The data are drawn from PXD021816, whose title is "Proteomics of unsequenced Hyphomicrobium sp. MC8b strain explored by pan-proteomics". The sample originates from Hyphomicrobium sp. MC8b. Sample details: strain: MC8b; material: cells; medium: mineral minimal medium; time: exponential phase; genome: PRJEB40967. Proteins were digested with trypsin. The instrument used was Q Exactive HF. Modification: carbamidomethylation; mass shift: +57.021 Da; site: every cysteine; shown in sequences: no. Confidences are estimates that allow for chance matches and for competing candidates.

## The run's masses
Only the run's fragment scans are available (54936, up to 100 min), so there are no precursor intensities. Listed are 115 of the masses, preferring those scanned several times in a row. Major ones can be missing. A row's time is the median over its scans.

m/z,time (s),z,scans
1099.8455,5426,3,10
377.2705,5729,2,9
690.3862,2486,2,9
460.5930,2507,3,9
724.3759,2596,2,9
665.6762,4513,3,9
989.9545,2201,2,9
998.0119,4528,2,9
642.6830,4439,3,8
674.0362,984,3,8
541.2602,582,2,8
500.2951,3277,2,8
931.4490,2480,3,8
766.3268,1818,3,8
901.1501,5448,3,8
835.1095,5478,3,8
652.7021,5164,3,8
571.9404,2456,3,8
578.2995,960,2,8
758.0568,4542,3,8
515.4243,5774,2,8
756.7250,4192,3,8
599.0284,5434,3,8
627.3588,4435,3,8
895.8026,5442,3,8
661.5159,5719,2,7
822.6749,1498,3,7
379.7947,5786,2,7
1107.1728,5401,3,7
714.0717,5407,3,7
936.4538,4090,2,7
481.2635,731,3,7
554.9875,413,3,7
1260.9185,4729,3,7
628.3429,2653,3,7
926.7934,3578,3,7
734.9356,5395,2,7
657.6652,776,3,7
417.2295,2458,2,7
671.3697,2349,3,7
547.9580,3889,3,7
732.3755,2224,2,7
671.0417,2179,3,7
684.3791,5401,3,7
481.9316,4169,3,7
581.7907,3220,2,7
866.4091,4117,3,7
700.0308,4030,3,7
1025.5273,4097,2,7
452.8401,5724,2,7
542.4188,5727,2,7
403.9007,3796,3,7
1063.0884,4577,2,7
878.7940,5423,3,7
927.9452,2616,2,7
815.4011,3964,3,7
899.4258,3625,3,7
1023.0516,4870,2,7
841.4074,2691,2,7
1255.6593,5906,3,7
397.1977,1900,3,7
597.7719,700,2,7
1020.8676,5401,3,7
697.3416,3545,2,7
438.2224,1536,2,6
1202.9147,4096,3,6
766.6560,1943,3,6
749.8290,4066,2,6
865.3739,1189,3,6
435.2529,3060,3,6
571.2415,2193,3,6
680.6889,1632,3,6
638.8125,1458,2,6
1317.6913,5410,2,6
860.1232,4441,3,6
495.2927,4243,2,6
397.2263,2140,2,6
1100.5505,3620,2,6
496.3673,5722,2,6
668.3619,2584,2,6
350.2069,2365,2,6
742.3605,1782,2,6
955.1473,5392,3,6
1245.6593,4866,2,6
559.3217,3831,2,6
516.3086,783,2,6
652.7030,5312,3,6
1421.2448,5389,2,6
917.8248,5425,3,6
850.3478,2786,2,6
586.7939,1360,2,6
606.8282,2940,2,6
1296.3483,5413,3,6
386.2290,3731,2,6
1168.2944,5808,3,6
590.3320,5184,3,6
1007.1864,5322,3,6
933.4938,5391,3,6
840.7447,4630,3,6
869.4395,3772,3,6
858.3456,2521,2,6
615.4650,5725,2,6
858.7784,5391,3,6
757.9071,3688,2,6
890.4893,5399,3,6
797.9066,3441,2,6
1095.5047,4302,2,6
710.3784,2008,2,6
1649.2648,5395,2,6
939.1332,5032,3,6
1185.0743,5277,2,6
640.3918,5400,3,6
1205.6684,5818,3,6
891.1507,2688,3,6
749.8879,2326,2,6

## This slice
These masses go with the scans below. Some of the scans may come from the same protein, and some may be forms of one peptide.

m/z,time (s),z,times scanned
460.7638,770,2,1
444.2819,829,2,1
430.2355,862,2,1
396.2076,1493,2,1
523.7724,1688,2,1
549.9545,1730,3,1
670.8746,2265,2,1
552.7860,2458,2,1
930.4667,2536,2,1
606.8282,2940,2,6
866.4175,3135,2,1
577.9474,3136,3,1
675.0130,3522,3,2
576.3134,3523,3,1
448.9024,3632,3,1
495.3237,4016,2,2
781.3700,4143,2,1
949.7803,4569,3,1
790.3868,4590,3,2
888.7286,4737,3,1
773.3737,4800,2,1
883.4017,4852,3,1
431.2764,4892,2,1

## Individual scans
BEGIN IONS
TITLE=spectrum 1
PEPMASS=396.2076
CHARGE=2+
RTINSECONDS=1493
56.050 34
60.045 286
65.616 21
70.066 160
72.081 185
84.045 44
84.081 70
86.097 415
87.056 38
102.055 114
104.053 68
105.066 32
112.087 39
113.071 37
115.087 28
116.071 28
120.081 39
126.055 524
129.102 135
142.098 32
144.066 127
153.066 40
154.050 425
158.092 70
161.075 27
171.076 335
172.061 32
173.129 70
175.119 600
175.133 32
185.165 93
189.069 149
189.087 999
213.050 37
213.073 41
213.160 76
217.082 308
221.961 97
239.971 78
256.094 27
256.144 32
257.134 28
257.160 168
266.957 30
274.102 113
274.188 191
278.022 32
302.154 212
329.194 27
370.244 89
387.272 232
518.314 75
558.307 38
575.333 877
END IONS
Rank 1: SEGMLVR, probability 0.99
Peak annotations: 189.087 a2; 575.333 y5; 175.119 y1; 86.097 L/I immonium; 217.082 b2; 60.045 a1; 387.272 y3; 302.154 int(GML); 274.188 y2; 72.081 V immonium; 257.160 y2-NH3; 189.069 int(GM); 102.055 E immonium; 274.102 b3; 185.165 int(LV-CO); 370.244 y3-NH3; 213.160 int(LV); 518.314 y4; 158.092 y1-NH3; 104.053 M immonium; 84.045 E-H2O immonium; 112.087 R-NH3 immonium; 558.307 y5-NH3; 256.094 b3-H2O; 161.075 int(GM-CO)

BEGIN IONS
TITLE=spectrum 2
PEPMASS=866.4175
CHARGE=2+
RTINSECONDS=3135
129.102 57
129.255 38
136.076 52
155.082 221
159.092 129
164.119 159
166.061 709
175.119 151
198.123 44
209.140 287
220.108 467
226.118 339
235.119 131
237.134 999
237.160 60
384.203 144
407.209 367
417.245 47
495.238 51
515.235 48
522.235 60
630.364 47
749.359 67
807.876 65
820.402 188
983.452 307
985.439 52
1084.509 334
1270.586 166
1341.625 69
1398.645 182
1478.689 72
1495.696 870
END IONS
Rank 1: VHPGAWTYANIDTMR, probability 0.99
Peak annotations: 237.134 b2; 1495.696 y13; 407.209 y3; 226.118 int(PGA); 1084.509 y9; 983.452 y8; 209.140 a2; 155.082 int(PG); 820.402 y7; 1398.645 y12; 1270.586 y10; 175.119 y1; 235.119 int(HP); 159.092 W immonium; 1478.689 y13-NH3; 1341.625 y11; 807.876 y14-H2O^2+; 522.235 y4; 136.076 Y immonium

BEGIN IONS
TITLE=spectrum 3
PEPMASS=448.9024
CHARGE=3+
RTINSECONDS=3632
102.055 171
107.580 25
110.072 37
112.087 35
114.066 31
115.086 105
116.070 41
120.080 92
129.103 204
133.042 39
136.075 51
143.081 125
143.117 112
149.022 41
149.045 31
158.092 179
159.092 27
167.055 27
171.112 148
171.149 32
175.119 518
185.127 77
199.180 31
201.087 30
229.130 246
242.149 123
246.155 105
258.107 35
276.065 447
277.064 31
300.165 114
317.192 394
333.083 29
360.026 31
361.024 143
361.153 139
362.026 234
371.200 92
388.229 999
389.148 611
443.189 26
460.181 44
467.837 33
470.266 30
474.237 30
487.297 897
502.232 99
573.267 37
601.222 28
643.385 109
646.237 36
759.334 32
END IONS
Rank 1: CDIIAEGVVAAAR, probability 0.99
Peak annotations: 388.229 y4; 487.297 y5; 389.148 b3; 175.119 y1; 276.065 b2; 317.192 y3; 229.130 y2-NH3; 158.092 y1-NH3; 102.055 E immonium; 171.112 int(VA); 361.153 a3; 143.081 int(AA); 242.149 int(VAA); 300.165 y3-NH3; 143.117 int(VA-CO); 643.385 y7; 115.086 int(AA-CO); 246.155 y2; 502.232 b4; 371.200 y4-NH3; 185.127 int(IA); 133.042 a1; 573.267 b5; 258.107 int(AEG); 112.087 R-NH3 immonium; 759.334 b7; 474.237 a4; 201.087 int(AE); 470.266 y5-NH3

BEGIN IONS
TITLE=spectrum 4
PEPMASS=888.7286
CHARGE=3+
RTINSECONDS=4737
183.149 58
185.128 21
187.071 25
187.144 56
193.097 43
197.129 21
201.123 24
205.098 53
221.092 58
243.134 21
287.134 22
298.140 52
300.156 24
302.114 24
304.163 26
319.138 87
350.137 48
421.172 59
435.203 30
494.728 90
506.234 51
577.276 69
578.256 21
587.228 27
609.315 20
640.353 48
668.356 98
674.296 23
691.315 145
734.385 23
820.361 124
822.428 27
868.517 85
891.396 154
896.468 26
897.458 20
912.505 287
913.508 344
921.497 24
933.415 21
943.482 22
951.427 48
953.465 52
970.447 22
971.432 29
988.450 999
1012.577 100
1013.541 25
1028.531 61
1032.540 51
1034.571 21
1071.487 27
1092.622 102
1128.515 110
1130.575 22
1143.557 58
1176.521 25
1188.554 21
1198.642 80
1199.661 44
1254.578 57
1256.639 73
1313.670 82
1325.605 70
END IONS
Rank 1: GFNVLHPMGWDAFGM[+15.9949]PAENAAMER, probability 0.99
Peak annotations: 988.450 y9; 891.396 y8; 691.315 y6; 820.361 y7; 1128.515 y11-CH4SO; 668.356 b6; 494.728 y9^2+; 319.138 b3; 1325.605 b12; 577.276 y5; 1254.578 b11; 205.098 b2; 298.140 int(PAE); 953.465 b9; 506.234 y4; 640.353 a6; 435.203 y3; 971.432 y9-NH3; 1071.487 y10-CH4SO; 587.228 int(PMGWD); 304.163 y2; 187.071 int(DA); 302.114 b3-NH3; 674.296 y6-NH3; 970.447 y9-H2O; 287.134 y2-NH3

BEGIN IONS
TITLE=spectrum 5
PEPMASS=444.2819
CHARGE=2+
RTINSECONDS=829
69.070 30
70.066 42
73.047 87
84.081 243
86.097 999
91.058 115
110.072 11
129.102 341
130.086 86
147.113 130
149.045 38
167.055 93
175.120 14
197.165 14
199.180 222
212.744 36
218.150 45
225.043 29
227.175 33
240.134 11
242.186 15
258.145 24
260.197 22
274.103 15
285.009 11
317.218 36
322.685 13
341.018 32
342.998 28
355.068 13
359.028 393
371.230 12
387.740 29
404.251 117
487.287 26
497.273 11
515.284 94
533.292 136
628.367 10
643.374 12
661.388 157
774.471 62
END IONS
Rank 1: ILKESGLK, probability 0.99
Peak annotations: 86.097 L/I immonium; 129.102 y1-H2O; 84.081 K-NH3 immonium; 199.180 a2; 661.388 y6; 533.292 y5; 147.113 y1; 404.251 y4; 515.284 y5-H2O; 130.086 y1-NH3; 774.471 y7; 317.218 y3; 227.175 b2; 387.740 y7^2+; 258.145 y5-H2O^2+; 260.197 y2; 242.186 y2-H2O; 274.103 int(ESG); 322.685 y6-NH3^2+; 371.230 b7^2+; 643.374 y6-H2O; 628.367 b6

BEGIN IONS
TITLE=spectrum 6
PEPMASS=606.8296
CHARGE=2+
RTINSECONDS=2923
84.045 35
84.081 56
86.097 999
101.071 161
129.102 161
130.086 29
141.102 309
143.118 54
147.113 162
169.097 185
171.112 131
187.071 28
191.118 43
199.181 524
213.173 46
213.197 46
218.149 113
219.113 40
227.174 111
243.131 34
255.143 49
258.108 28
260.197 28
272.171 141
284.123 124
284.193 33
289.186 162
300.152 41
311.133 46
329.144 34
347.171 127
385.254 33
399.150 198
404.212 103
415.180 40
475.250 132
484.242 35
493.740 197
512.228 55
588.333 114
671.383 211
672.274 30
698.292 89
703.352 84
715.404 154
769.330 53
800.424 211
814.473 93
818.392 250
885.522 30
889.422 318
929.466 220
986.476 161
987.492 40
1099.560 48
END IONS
Rank 1: IIPADDLADAAK, probability 0.99
Peak annotations: 86.097 L/I immonium; 199.181 a2; 889.422 y9; 141.102 int(PA-CO); 818.392 y8; 399.150 int(PADD); 493.740 y10^2+; 169.097 int(PA); 289.186 y3; 147.113 y1; 986.476 y10; 129.102 y1-H2O; 475.250 y5; 284.123 int(PAD); 588.333 y6; 218.149 y2; 227.174 b2; 404.212 y4; 84.081 K-NH3 immonium; 1099.560 y11; 300.152 int(DLA); 415.180 int(ADDL); 329.144 int(ADAA); 130.086 y1-NH3; 187.071 int(AD); 258.108 int(ADA)

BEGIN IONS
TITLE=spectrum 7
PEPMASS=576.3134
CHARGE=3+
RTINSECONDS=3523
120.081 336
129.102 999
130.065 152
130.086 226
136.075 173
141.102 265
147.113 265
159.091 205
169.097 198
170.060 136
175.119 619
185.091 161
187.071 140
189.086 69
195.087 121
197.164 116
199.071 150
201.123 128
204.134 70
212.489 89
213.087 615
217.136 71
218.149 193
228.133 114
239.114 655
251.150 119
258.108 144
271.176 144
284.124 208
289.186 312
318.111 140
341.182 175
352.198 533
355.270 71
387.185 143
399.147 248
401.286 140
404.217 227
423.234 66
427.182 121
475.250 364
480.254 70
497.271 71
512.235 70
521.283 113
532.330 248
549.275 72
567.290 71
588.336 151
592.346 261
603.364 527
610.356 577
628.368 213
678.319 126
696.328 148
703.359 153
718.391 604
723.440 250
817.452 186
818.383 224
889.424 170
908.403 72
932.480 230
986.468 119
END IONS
Relative to scan 6, the neutral mass is about 514.27 Da heavier. Recurring here: scan 6's y2, y3, y4, y5, y6, y8, y9 and y10.
Rank 1: ESGLKIIPADDLADAAK, probability 0.99
Peak annotations: 129.102 y1-H2O; 610.356 b6-H2O; 475.250 y5; 289.186 y3; 147.113 y1; 723.440 b7-H2O; 399.147 int(PADD); 404.217 y4; 130.086 y1-NH3; 818.383 y8; 628.368 b6; 284.124 int(PAD); 218.149 y2; 889.424 y9; 703.359 y7; 588.336 y6; 199.071 b2-H2O; 271.176 y3-H2O; 258.108 int(ADA); 387.185 b4; 201.123 y2-NH3; 986.468 y10; 355.270 int(LKI); 497.271 b5-H2O; 512.235 int(PADDL); 189.086 a2

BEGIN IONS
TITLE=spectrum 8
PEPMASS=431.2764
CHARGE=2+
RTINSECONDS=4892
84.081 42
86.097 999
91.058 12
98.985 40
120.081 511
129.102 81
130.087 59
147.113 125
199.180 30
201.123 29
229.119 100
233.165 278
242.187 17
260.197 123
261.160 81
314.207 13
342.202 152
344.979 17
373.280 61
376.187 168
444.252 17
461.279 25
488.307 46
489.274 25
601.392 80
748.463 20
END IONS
Rank 1: LFLDLLK, probability 0.99
Peak annotations: 86.097 L/I immonium; 120.081 F immonium; 233.165 a2; 376.187 int(FLD); 342.202 int(LDL); 147.113 y1; 260.197 y2; 229.119 int(LD); 129.102 y1-H2O; 261.160 b2; 601.392 y5; 373.280 y3; 130.087 y1-NH3; 488.307 y4; 84.081 K-NH3 immonium; 201.123 int(LD-CO); 489.274 b4; 461.279 a4; 748.463 y6; 242.187 y2-H2O

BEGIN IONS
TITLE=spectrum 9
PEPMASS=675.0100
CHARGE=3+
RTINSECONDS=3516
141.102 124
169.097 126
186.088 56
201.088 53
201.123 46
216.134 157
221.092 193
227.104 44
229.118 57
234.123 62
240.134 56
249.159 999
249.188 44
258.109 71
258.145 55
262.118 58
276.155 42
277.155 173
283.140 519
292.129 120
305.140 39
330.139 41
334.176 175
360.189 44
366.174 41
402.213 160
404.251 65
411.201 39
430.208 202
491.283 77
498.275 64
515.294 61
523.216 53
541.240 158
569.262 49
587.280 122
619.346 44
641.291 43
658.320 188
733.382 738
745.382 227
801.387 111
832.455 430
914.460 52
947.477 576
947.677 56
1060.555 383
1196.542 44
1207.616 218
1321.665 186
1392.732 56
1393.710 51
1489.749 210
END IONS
Rank 1: LYGAEPANFLDVGGGASKEK, probability 0.99
Peak annotations: 249.159 a2; 733.382 y8; 947.477 y10; 283.140 int(PAN); 832.455 y9; 1060.555 y11; 745.382 y15^2+; 1207.616 y12; 1489.749 y15; 430.208 int(PANF); 221.092 int(YG); 658.320 int(PANFLD); 1321.665 y13; 334.176 b3; 277.155 b2; 216.134 int(SK); 169.097 int(PA); 141.102 int(PA-CO); 292.129 int(YGA); 801.387 y16-NH3^2+; 491.283 y4; 258.109 int(GAE); 404.251 y3; 234.123 int(NF-CO); 262.118 int(NF); 229.118 int(LD); 186.088 int(AN); 1392.732 y14; 258.145 y2-H2O; 201.088 int(AE); 201.123 int(LD-CO); 619.346 y6; 227.104 int(EP); 276.155 y2

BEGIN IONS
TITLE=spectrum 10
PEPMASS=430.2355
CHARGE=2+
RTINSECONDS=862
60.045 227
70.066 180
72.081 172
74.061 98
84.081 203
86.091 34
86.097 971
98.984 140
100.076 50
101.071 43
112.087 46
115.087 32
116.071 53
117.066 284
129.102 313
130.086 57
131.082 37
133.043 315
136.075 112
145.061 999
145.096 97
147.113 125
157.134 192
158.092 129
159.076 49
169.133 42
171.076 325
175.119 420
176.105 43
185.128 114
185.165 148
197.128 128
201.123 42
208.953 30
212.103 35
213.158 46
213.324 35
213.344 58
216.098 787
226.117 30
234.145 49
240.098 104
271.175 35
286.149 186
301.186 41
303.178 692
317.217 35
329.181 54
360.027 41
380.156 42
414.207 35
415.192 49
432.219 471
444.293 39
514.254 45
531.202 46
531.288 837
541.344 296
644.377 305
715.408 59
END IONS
Rank 1: SGALVEQR, probability 0.99
Peak annotations: 145.061 b2; 86.097 L/I immonium; 531.288 y4; 216.098 b3; 303.178 y2; 432.219 y3; 175.119 y1; 644.377 y5; 117.066 a2; 60.045 a1; 157.134 int(AL-CO); 286.149 y2-NH3; 72.081 V immonium; 185.165 int(LV-CO); 158.092 y1-NH3; 185.128 int(AL); 715.408 y6; 329.181 b4; 415.192 y3-NH3; 112.087 R-NH3 immonium; 213.158 int(LV); 101.071 Q immonium; 301.186 a4; 414.207 y3-H2O

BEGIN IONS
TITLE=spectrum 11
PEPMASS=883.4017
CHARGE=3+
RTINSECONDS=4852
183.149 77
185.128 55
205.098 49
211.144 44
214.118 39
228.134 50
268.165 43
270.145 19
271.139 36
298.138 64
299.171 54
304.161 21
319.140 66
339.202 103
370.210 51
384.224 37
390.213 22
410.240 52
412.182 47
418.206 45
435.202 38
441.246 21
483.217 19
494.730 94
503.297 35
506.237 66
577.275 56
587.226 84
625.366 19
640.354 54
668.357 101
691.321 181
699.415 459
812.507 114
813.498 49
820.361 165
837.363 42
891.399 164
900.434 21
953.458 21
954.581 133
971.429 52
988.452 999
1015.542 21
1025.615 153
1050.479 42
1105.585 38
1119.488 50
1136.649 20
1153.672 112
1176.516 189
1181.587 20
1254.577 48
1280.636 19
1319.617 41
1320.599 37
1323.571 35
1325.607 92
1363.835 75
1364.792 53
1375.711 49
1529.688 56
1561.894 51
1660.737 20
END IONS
Compared with scan 4, this peptide measures about 15.98 Da lighter. Recurring here: that scan's y3, y4, y5, y6, y7, y8, y9 and y9^2+.
Rank 1: GFNVLHPMGWDAFGMPAENAAMER, probability 0.99
Peak annotations: 988.452 y9; 1176.516 y11; 691.321 y6; 820.361 y7; 891.399 y8; 668.357 b6; 494.730 y9^2+; 1325.607 b12; 587.226 int(PMGWD); 506.237 y4; 319.140 b3; 298.138 int(PAE); 1529.688 b14; 577.275 y5; 640.354 a6; 971.429 y9-NH3; 1119.488 y10; 205.098 b2; 1254.577 b11; 412.182 int(PAEN); 418.206 b4; 214.118 int(NV); 435.202 y3; 1323.571 y12; 390.213 a4; 953.458 b9; 304.161 y2; 1660.737 b15; 483.217 int(PAENA)

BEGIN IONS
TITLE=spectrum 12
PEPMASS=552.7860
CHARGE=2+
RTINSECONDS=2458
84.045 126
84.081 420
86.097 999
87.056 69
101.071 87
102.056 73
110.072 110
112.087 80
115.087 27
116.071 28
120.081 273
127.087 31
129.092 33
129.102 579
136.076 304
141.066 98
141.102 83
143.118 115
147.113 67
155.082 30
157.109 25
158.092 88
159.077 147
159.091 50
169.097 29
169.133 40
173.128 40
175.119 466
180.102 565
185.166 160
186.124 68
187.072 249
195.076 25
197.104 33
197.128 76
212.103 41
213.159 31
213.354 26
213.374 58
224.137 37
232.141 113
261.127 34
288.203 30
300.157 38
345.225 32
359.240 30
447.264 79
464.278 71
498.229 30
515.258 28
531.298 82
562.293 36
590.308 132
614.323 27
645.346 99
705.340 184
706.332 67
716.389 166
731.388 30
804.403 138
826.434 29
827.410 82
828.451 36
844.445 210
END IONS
Rank 1: LM[+15.9949]QANWIGR, probability 0.99
Peak annotations: 86.097 L/I immonium; 175.119 y1; 844.445 y7; 716.389 y6; 84.045 Q-NH3 immonium; 232.141 y2; 645.346 y5; 158.092 y1-NH3; 101.071 Q immonium; 531.298 y4; 827.410 y7-NH3; 112.087 R-NH3 immonium; 197.128 b2-CH4SO; 87.056 N immonium; 159.091 W immonium; 261.127 b2; 345.225 y3; 157.109 y1-H2O

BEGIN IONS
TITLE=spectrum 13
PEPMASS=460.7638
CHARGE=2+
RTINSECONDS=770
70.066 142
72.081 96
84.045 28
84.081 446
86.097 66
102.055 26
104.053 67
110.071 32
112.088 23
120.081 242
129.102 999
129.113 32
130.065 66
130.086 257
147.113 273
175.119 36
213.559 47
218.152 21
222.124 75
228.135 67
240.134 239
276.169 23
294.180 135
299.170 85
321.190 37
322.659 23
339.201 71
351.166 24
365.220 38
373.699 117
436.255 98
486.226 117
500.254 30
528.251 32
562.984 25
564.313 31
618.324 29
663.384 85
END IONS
Rank 1: EKVQAAFK, probability 0.99
Peak annotations: 129.102 y1-H2O; 84.081 K-NH3 immonium; 147.113 y1; 130.086 y1-NH3; 120.081 F immonium; 240.134 b2-H2O; 294.180 y2; 436.255 y4; 72.081 V immonium; 663.384 y6; 299.170 int(VQA); 339.201 b3-H2O; 365.220 y3; 564.313 y5; 84.045 E-H2O immonium; 102.055 a1; 276.169 y2-H2O

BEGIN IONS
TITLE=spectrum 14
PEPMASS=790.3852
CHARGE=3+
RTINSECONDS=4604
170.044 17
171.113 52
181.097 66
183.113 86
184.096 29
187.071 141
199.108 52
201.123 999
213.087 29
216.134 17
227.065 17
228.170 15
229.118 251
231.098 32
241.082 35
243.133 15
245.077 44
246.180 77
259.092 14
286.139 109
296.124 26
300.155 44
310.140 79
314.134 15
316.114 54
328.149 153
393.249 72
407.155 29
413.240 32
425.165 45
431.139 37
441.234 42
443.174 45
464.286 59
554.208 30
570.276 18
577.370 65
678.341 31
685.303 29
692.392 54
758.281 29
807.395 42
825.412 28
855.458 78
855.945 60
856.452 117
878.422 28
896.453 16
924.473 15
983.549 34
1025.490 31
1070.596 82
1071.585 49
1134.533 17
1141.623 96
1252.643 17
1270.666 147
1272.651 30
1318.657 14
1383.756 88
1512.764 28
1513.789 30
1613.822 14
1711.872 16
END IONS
Rank 1: DLGEEDPTEIEASKYDLAFVK, probability 0.99
Peak annotations: 201.123 a2; 229.118 b2; 328.149 int(PTE); 1270.666 y11; 187.071 int(GE); 856.452 y15^2+ isotope; 286.139 b3; 1141.623 y10; 1383.756 y12; 1070.596 y9; 310.140 int(PTE-H2O); 855.458 y7; 246.180 y2; 393.249 y3; 181.097 int(PT-H2O); 577.370 y5; 855.945 y15^2+; 464.286 y4; 316.114 int(GEE); 692.392 y6; 171.113 int(LG); 199.108 int(PT); 443.174 int(EDPT); 300.155 int(LGE); 245.077 int(ED); 441.234 int(PTEI); 431.139 int(GEED); 241.082 int(EE-H2O); 983.549 y8; 231.098 int(TE); 213.087 int(DP); 296.124 int(DPT-H2O); 570.276 int(PTEIE); 227.065 int(ED-H2O); 1252.643 y11-H2O; 216.134 int(SK); 314.134 int(DPT); 243.133 int(EI); 228.170 y2-H2O; 259.092 int(EE)

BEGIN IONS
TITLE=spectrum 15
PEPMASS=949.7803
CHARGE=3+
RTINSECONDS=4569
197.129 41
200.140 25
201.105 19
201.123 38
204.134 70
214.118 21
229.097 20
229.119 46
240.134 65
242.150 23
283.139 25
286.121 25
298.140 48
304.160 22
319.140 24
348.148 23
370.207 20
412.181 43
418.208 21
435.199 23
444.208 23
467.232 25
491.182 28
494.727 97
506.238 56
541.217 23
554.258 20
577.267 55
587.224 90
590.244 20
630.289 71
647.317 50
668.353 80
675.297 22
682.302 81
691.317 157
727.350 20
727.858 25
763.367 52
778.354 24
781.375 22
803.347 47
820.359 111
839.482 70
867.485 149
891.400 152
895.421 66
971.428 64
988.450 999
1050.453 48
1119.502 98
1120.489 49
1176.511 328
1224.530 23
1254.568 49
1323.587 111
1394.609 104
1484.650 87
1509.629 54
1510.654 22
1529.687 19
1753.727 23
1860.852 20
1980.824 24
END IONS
Relative to scan 11, the neutral mass is about 199.14 Da heavier. Recurring here: that scan's y6, y7, y8, y9, y9^2+, y10, y11 and y12. Moved by the same mass: scan 11's b6 to 867.485 (b8 here).
Rank 1: AKGFNVLHPMGWDAFGMPAENAAMER, probability 0.99
Peak annotations: 988.450 y9; 1176.511 y11; 691.317 y6; 891.400 y8; 867.485 b8; 1323.587 y12; 820.359 y7; 1394.609 y13; 1119.502 y10; 494.727 y9^2+; 587.224 int(PMGWD); 839.482 a8; 240.134 b3-NH3; 971.428 y9-NH3; 506.238 y4; 577.267 y5; 1509.629 y14; 298.140 int(PAE); 1050.453 y19-H2O^2+; 803.347 y7-NH3; 412.181 int(PAEN); 200.140 b2; 727.858 b13^2+ isotope; 286.121 int(PMG); 319.140 int(GFN); 1980.824 y18; 435.199 y3; 304.160 y2; 214.118 int(NV); 418.208 int(GFNV); 727.350 b13^2+; 554.258 int(PAENAA)

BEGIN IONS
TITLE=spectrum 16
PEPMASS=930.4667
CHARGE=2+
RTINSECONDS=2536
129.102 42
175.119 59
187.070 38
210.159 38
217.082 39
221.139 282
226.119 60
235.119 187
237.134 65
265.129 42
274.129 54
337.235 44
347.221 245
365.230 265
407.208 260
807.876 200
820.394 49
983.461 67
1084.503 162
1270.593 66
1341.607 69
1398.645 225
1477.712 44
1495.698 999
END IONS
Relative to scan 2, this peptide measures about 128.10 Da heavier. Shared peaks include scan 2's y3, y7, y8, y9, y10, y11, y12 and y13. Shifted by that mass: that scan's b2 to 365.230 (b3 here).
Rank 1: KVHPGAWTYANIDTMR, probability 0.99
Peak annotations: 1495.698 y13; 365.230 b3; 407.208 y3; 347.221 b3-H2O; 1398.645 y12; 807.876 y14-H2O^2+; 235.119 int(HP); 1084.503 y9; 1341.607 y11; 983.461 y8; 1270.593 y10; 237.134 int(VH); 226.119 int(PGA); 175.119 y1; 820.394 y7; 337.235 a3; 217.082 int(DT); 210.159 b2-H2O

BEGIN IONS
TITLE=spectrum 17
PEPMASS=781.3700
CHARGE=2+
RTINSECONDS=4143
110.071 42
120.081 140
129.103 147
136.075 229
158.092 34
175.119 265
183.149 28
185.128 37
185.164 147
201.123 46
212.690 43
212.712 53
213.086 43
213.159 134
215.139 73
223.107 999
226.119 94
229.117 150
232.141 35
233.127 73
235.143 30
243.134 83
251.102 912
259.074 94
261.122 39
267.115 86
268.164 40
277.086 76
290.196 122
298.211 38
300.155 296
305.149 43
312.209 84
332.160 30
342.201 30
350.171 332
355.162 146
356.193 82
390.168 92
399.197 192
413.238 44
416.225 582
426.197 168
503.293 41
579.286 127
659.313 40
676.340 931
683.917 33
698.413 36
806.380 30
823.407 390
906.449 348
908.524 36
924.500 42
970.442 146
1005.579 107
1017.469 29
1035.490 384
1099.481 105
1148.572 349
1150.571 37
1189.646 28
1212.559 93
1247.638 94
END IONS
Rank 1: SYVLEM[+15.9949]FPYPSGR, probability 0.99
Peak annotations: 223.107 a2; 676.340 y6; 251.102 b2; 416.225 y4; 823.407 y7; 1035.490 y9-CH4SO; 1148.572 y10-CH4SO; 906.449 y8-CH4SO; 350.171 b3; 175.119 y1; 136.075 Y immonium; 399.197 y4-NH3; 185.164 int(VL-CO); 970.442 y8; 120.081 F immonium; 213.159 int(VL); 579.286 y5; 1099.481 y9; 1247.638 y11-CH4SO; 259.074 int(EM[+15.9949]-H2O); 1212.559 y10; 390.168 int(LEM[+15.9949]); 243.134 int(LE); 277.086 int(EM[+15.9949]); 215.139 int(LE-CO); 233.127 int(PY-CO); 659.313 y6-NH3; 261.122 int(PY); 232.141 y2; 158.092 y1-NH3; 332.160 b3-H2O; 806.380 y7-NH3; 342.201 int(VLE)

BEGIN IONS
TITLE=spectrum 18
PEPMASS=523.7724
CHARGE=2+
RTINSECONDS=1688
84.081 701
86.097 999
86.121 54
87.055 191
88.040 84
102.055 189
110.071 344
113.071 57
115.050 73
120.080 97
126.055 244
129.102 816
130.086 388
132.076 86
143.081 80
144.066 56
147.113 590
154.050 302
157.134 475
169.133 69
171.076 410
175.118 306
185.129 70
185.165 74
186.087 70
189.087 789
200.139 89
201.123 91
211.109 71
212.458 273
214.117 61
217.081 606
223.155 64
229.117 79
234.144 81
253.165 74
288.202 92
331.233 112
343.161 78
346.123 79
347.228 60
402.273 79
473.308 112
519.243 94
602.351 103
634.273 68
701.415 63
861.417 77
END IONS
Rank 1: SEEVEAAALK, probability 0.99
Peak annotations: 86.097 L/I immonium; 129.102 y1-H2O; 189.087 a2; 84.081 K-NH3 immonium; 217.081 b2; 147.113 y1; 130.086 y1-NH3; 102.055 E immonium; 331.233 y3; 473.308 y5; 602.351 y6; 346.123 b3; 402.273 y4; 343.161 int(EAAA); 701.415 y7; 214.117 int(AAA)

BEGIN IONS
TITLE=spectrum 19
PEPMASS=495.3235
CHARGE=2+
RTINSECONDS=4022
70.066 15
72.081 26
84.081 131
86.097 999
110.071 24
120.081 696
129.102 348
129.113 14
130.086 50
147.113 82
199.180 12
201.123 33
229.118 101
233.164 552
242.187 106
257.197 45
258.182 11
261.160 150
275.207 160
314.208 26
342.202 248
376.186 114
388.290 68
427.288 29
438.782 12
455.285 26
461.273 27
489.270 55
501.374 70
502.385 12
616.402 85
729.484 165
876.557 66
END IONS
Relative to scan 8, the neutral mass is about 128.09 Da heavier. Recurring here: that scan's b2, b4 and y1. Shifted by that mass: that scan's y2 to 388.290 (y3 here), y3 to 501.374 (y4 here), y4 to 616.402 (y5 here), y5 to 729.484 (y6 here), y6 to 876.557 (y7 here).
Rank 1: LFLDLLKK, probability 0.99
Peak annotations: 86.097 L/I immonium; 120.081 F immonium; 233.164 a2; 129.102 y1-H2O; 342.202 int(LDL); 729.484 y6; 275.207 y2; 261.160 b2; 84.081 K-NH3 immonium; 376.186 int(FLD); 242.187 int(LK); 229.118 int(LD); 616.402 y5; 147.113 y1; 501.374 y4; 388.290 y3; 876.557 y7; 489.270 b4; 130.086 y1-NH3; 257.197 y2-H2O; 201.123 int(LD-CO); 461.273 a4; 455.285 int(LDLL); 438.782 y7^2+; 258.182 y2-NH3

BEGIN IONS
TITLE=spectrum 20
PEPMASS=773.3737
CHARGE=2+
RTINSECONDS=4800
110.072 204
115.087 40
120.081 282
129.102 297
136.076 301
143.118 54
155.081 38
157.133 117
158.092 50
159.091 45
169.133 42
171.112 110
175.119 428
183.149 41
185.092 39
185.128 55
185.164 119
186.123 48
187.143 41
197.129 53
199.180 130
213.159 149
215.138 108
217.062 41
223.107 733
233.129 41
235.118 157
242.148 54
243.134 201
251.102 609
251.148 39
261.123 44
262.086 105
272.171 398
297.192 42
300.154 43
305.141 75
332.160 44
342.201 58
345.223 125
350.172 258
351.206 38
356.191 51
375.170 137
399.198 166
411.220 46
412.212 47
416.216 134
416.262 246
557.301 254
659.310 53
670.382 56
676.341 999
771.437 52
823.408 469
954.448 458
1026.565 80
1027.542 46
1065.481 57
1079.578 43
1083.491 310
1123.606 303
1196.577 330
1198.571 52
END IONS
Relative to scan 17, this peptide measures about 15.99 Da lighter. Recurring here: that scan's b2, b3, y1, y6 and y7. Moved by the same mass: scan 17's y8 to 954.448, y9 to 1083.491, y10 to 1196.577.
Rank 1: SYVLEMFPYPSGR, probability 0.99
Peak annotations: 676.341 y6; 223.107 a2; 251.102 b2; 823.408 y7; 954.448 y8; 175.119 y1; 1196.577 y10; 1083.491 y9; 136.076 Y immonium; 120.081 F immonium; 350.172 b3; 243.134 int(LE); 399.198 y4-NH3; 213.159 int(VL); 185.164 int(VL-CO); 215.138 int(LE-CO); 342.201 int(VLE); 1065.481 y9-H2O; 659.310 y6-NH3; 158.092 y1-NH3; 412.212 y7^2+; 332.160 b3-H2O; 261.123 int(PY); 233.129 int(PY-CO); 185.092 int(PS)

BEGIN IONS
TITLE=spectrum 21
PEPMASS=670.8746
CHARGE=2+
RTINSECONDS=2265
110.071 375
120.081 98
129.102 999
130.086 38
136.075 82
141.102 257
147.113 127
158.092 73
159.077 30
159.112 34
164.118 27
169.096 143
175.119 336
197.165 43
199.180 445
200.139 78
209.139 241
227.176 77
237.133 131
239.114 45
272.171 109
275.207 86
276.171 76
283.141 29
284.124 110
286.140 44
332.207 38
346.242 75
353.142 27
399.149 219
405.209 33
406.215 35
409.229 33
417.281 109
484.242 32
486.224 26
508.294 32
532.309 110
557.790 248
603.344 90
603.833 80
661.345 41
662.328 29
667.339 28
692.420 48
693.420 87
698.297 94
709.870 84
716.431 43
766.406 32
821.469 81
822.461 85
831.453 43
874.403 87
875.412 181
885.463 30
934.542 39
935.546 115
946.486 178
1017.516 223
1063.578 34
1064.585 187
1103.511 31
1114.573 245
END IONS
Relative to scan 6, this peptide measures about 128.09 Da heavier. Shared peaks include that scan's b2 and y1. Shifted by that mass: that scan's y2 to 346.242 (y3 here), y3 to 417.281 (y4 here), y4 to 532.309 (y5 here), y5 to 603.344 (y6 here), y6 to 716.431 (y7 here).
Rank 1: IIPADDLADAAKK, probability 0.99
Peak annotations: 129.102 y1-H2O; 199.180 a2; 557.790 y11^2+; 1114.573 y11; 1017.516 y10; 399.149 int(PADD); 946.486 y9; 147.113 y1; 532.309 y5; 284.124 int(PAD); 417.281 y4; 603.344 y6; 275.207 y2; 227.176 b2; 346.242 y3; 716.431 y7; 831.453 y8; 130.086 y1-NH3

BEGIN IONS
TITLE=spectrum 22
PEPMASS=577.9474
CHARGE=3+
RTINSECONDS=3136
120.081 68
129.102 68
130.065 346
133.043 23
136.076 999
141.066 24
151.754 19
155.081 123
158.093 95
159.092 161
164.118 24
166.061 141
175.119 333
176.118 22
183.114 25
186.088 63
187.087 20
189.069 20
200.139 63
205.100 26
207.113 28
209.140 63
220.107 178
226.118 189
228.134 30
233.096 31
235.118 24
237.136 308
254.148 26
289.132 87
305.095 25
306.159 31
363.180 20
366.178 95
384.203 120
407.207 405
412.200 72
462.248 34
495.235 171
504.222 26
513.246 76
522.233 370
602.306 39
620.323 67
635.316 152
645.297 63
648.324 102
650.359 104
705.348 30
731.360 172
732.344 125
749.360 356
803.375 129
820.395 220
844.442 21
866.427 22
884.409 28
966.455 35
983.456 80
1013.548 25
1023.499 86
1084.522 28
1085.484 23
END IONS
Same neutral mass as scan 2, at another charge and at about the same time. Recurring here: scan 2's b2, y1, y3, y4, y7 and y9.
Rank 1: VHPGAWTYANIDTMR, probability 0.99
Peak annotations: 136.076 Y immonium; 407.207 y3; 522.233 y4; 175.119 y1; 237.136 b2; 820.395 y7; 226.118 int(PGA); 731.360 b7-H2O; 159.092 W immonium; 635.316 y5; 803.375 y7-NH3; 155.081 int(PG); 648.324 b6; 158.093 y1-NH3; 289.132 y2-NH3; 513.246 int(PGAWT); 412.200 int(PGAW); 209.140 a2; 200.139 int(NI-CO); 186.088 int(AN); 462.248 b5; 306.159 y2; 233.096 int(TM); 228.134 int(NI); 1084.522 y9; 205.100 int(TM-CO); 504.222 y4-H2O; 235.118 int(HP); 363.180 int(HPGA)

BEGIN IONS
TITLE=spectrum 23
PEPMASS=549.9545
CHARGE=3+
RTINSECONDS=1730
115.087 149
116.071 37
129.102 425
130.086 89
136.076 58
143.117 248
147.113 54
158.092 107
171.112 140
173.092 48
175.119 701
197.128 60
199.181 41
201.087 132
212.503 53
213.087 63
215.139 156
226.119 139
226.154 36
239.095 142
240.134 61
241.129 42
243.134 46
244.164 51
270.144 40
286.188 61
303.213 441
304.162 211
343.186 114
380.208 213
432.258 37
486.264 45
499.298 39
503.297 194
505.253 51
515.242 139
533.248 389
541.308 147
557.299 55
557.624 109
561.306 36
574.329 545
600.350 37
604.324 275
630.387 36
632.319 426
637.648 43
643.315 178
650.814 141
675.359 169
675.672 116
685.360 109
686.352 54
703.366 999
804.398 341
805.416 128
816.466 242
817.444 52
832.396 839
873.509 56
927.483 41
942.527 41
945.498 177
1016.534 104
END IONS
Rank 1: unknown

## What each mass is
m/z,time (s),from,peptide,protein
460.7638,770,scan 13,EKVQAAFK,sucC
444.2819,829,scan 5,ILKESGLK,sucC
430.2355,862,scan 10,SGALVEQR,leuS
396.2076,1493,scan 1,SEGMLVR,leuS
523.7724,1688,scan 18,SEEVEAAALK,a variant or close relative of leuS
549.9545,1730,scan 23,unknown,-
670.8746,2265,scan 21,IIPADDLADAAKK,sucC
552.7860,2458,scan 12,LM[+15.9949]QANWIGR,leuS
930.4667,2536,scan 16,KVHPGAWTYANIDTMR,leuS
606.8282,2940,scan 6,IIPADDLADAAK,sucC
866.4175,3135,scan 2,VHPGAWTYANIDTMR,leuS
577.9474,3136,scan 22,VHPGAWTYANIDTMR,leuS
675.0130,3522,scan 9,LYGAEPANFLDVGGGASKEK,sucC
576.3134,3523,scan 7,ESGLKIIPADDLADAAK,sucC
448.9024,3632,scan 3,CDIIAEGVVAAAR,sucC
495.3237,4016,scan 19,LFLDLLKK,a variant or close relative of leuS
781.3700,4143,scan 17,SYVLEM[+15.9949]FPYPSGR,leuS
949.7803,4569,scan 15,AKGFNVLHPMGWDAFGMPAENAAMER,a variant or close relative of leuS
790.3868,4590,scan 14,DLGEEDPTEIEASKYDLAFVK,sucC
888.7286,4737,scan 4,GFNVLHPMGWDAFGM[+15.9949]PAENAAMER,leuS
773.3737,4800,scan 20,SYVLEMFPYPSGR,leuS
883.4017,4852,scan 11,GFNVLHPMGWDAFGMPAENAAMER,leuS
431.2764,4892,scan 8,LFLDLLK,a variant or close relative of leuS

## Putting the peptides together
- Scans 1, 2, 4, 8, 10, 11, 12, 15, 16, 17, 18, 19, 20 and 22: 11 peptides of Leucine--tRNA ligase (leuS, A0A1I7NSD5, Hyphomicrobium facile) or of its close relatives.
- Scans 3, 5, 6, 7, 9, 13, 14 and 21: 8 peptides of Succinate--CoA ligase [ADP-forming] subunit beta (sucC, A0A1I7NSH0, Hyphomicrobium facile). These scans cover residues 244-264, 288-313, 335-347 and 370-390 of its 399 residues.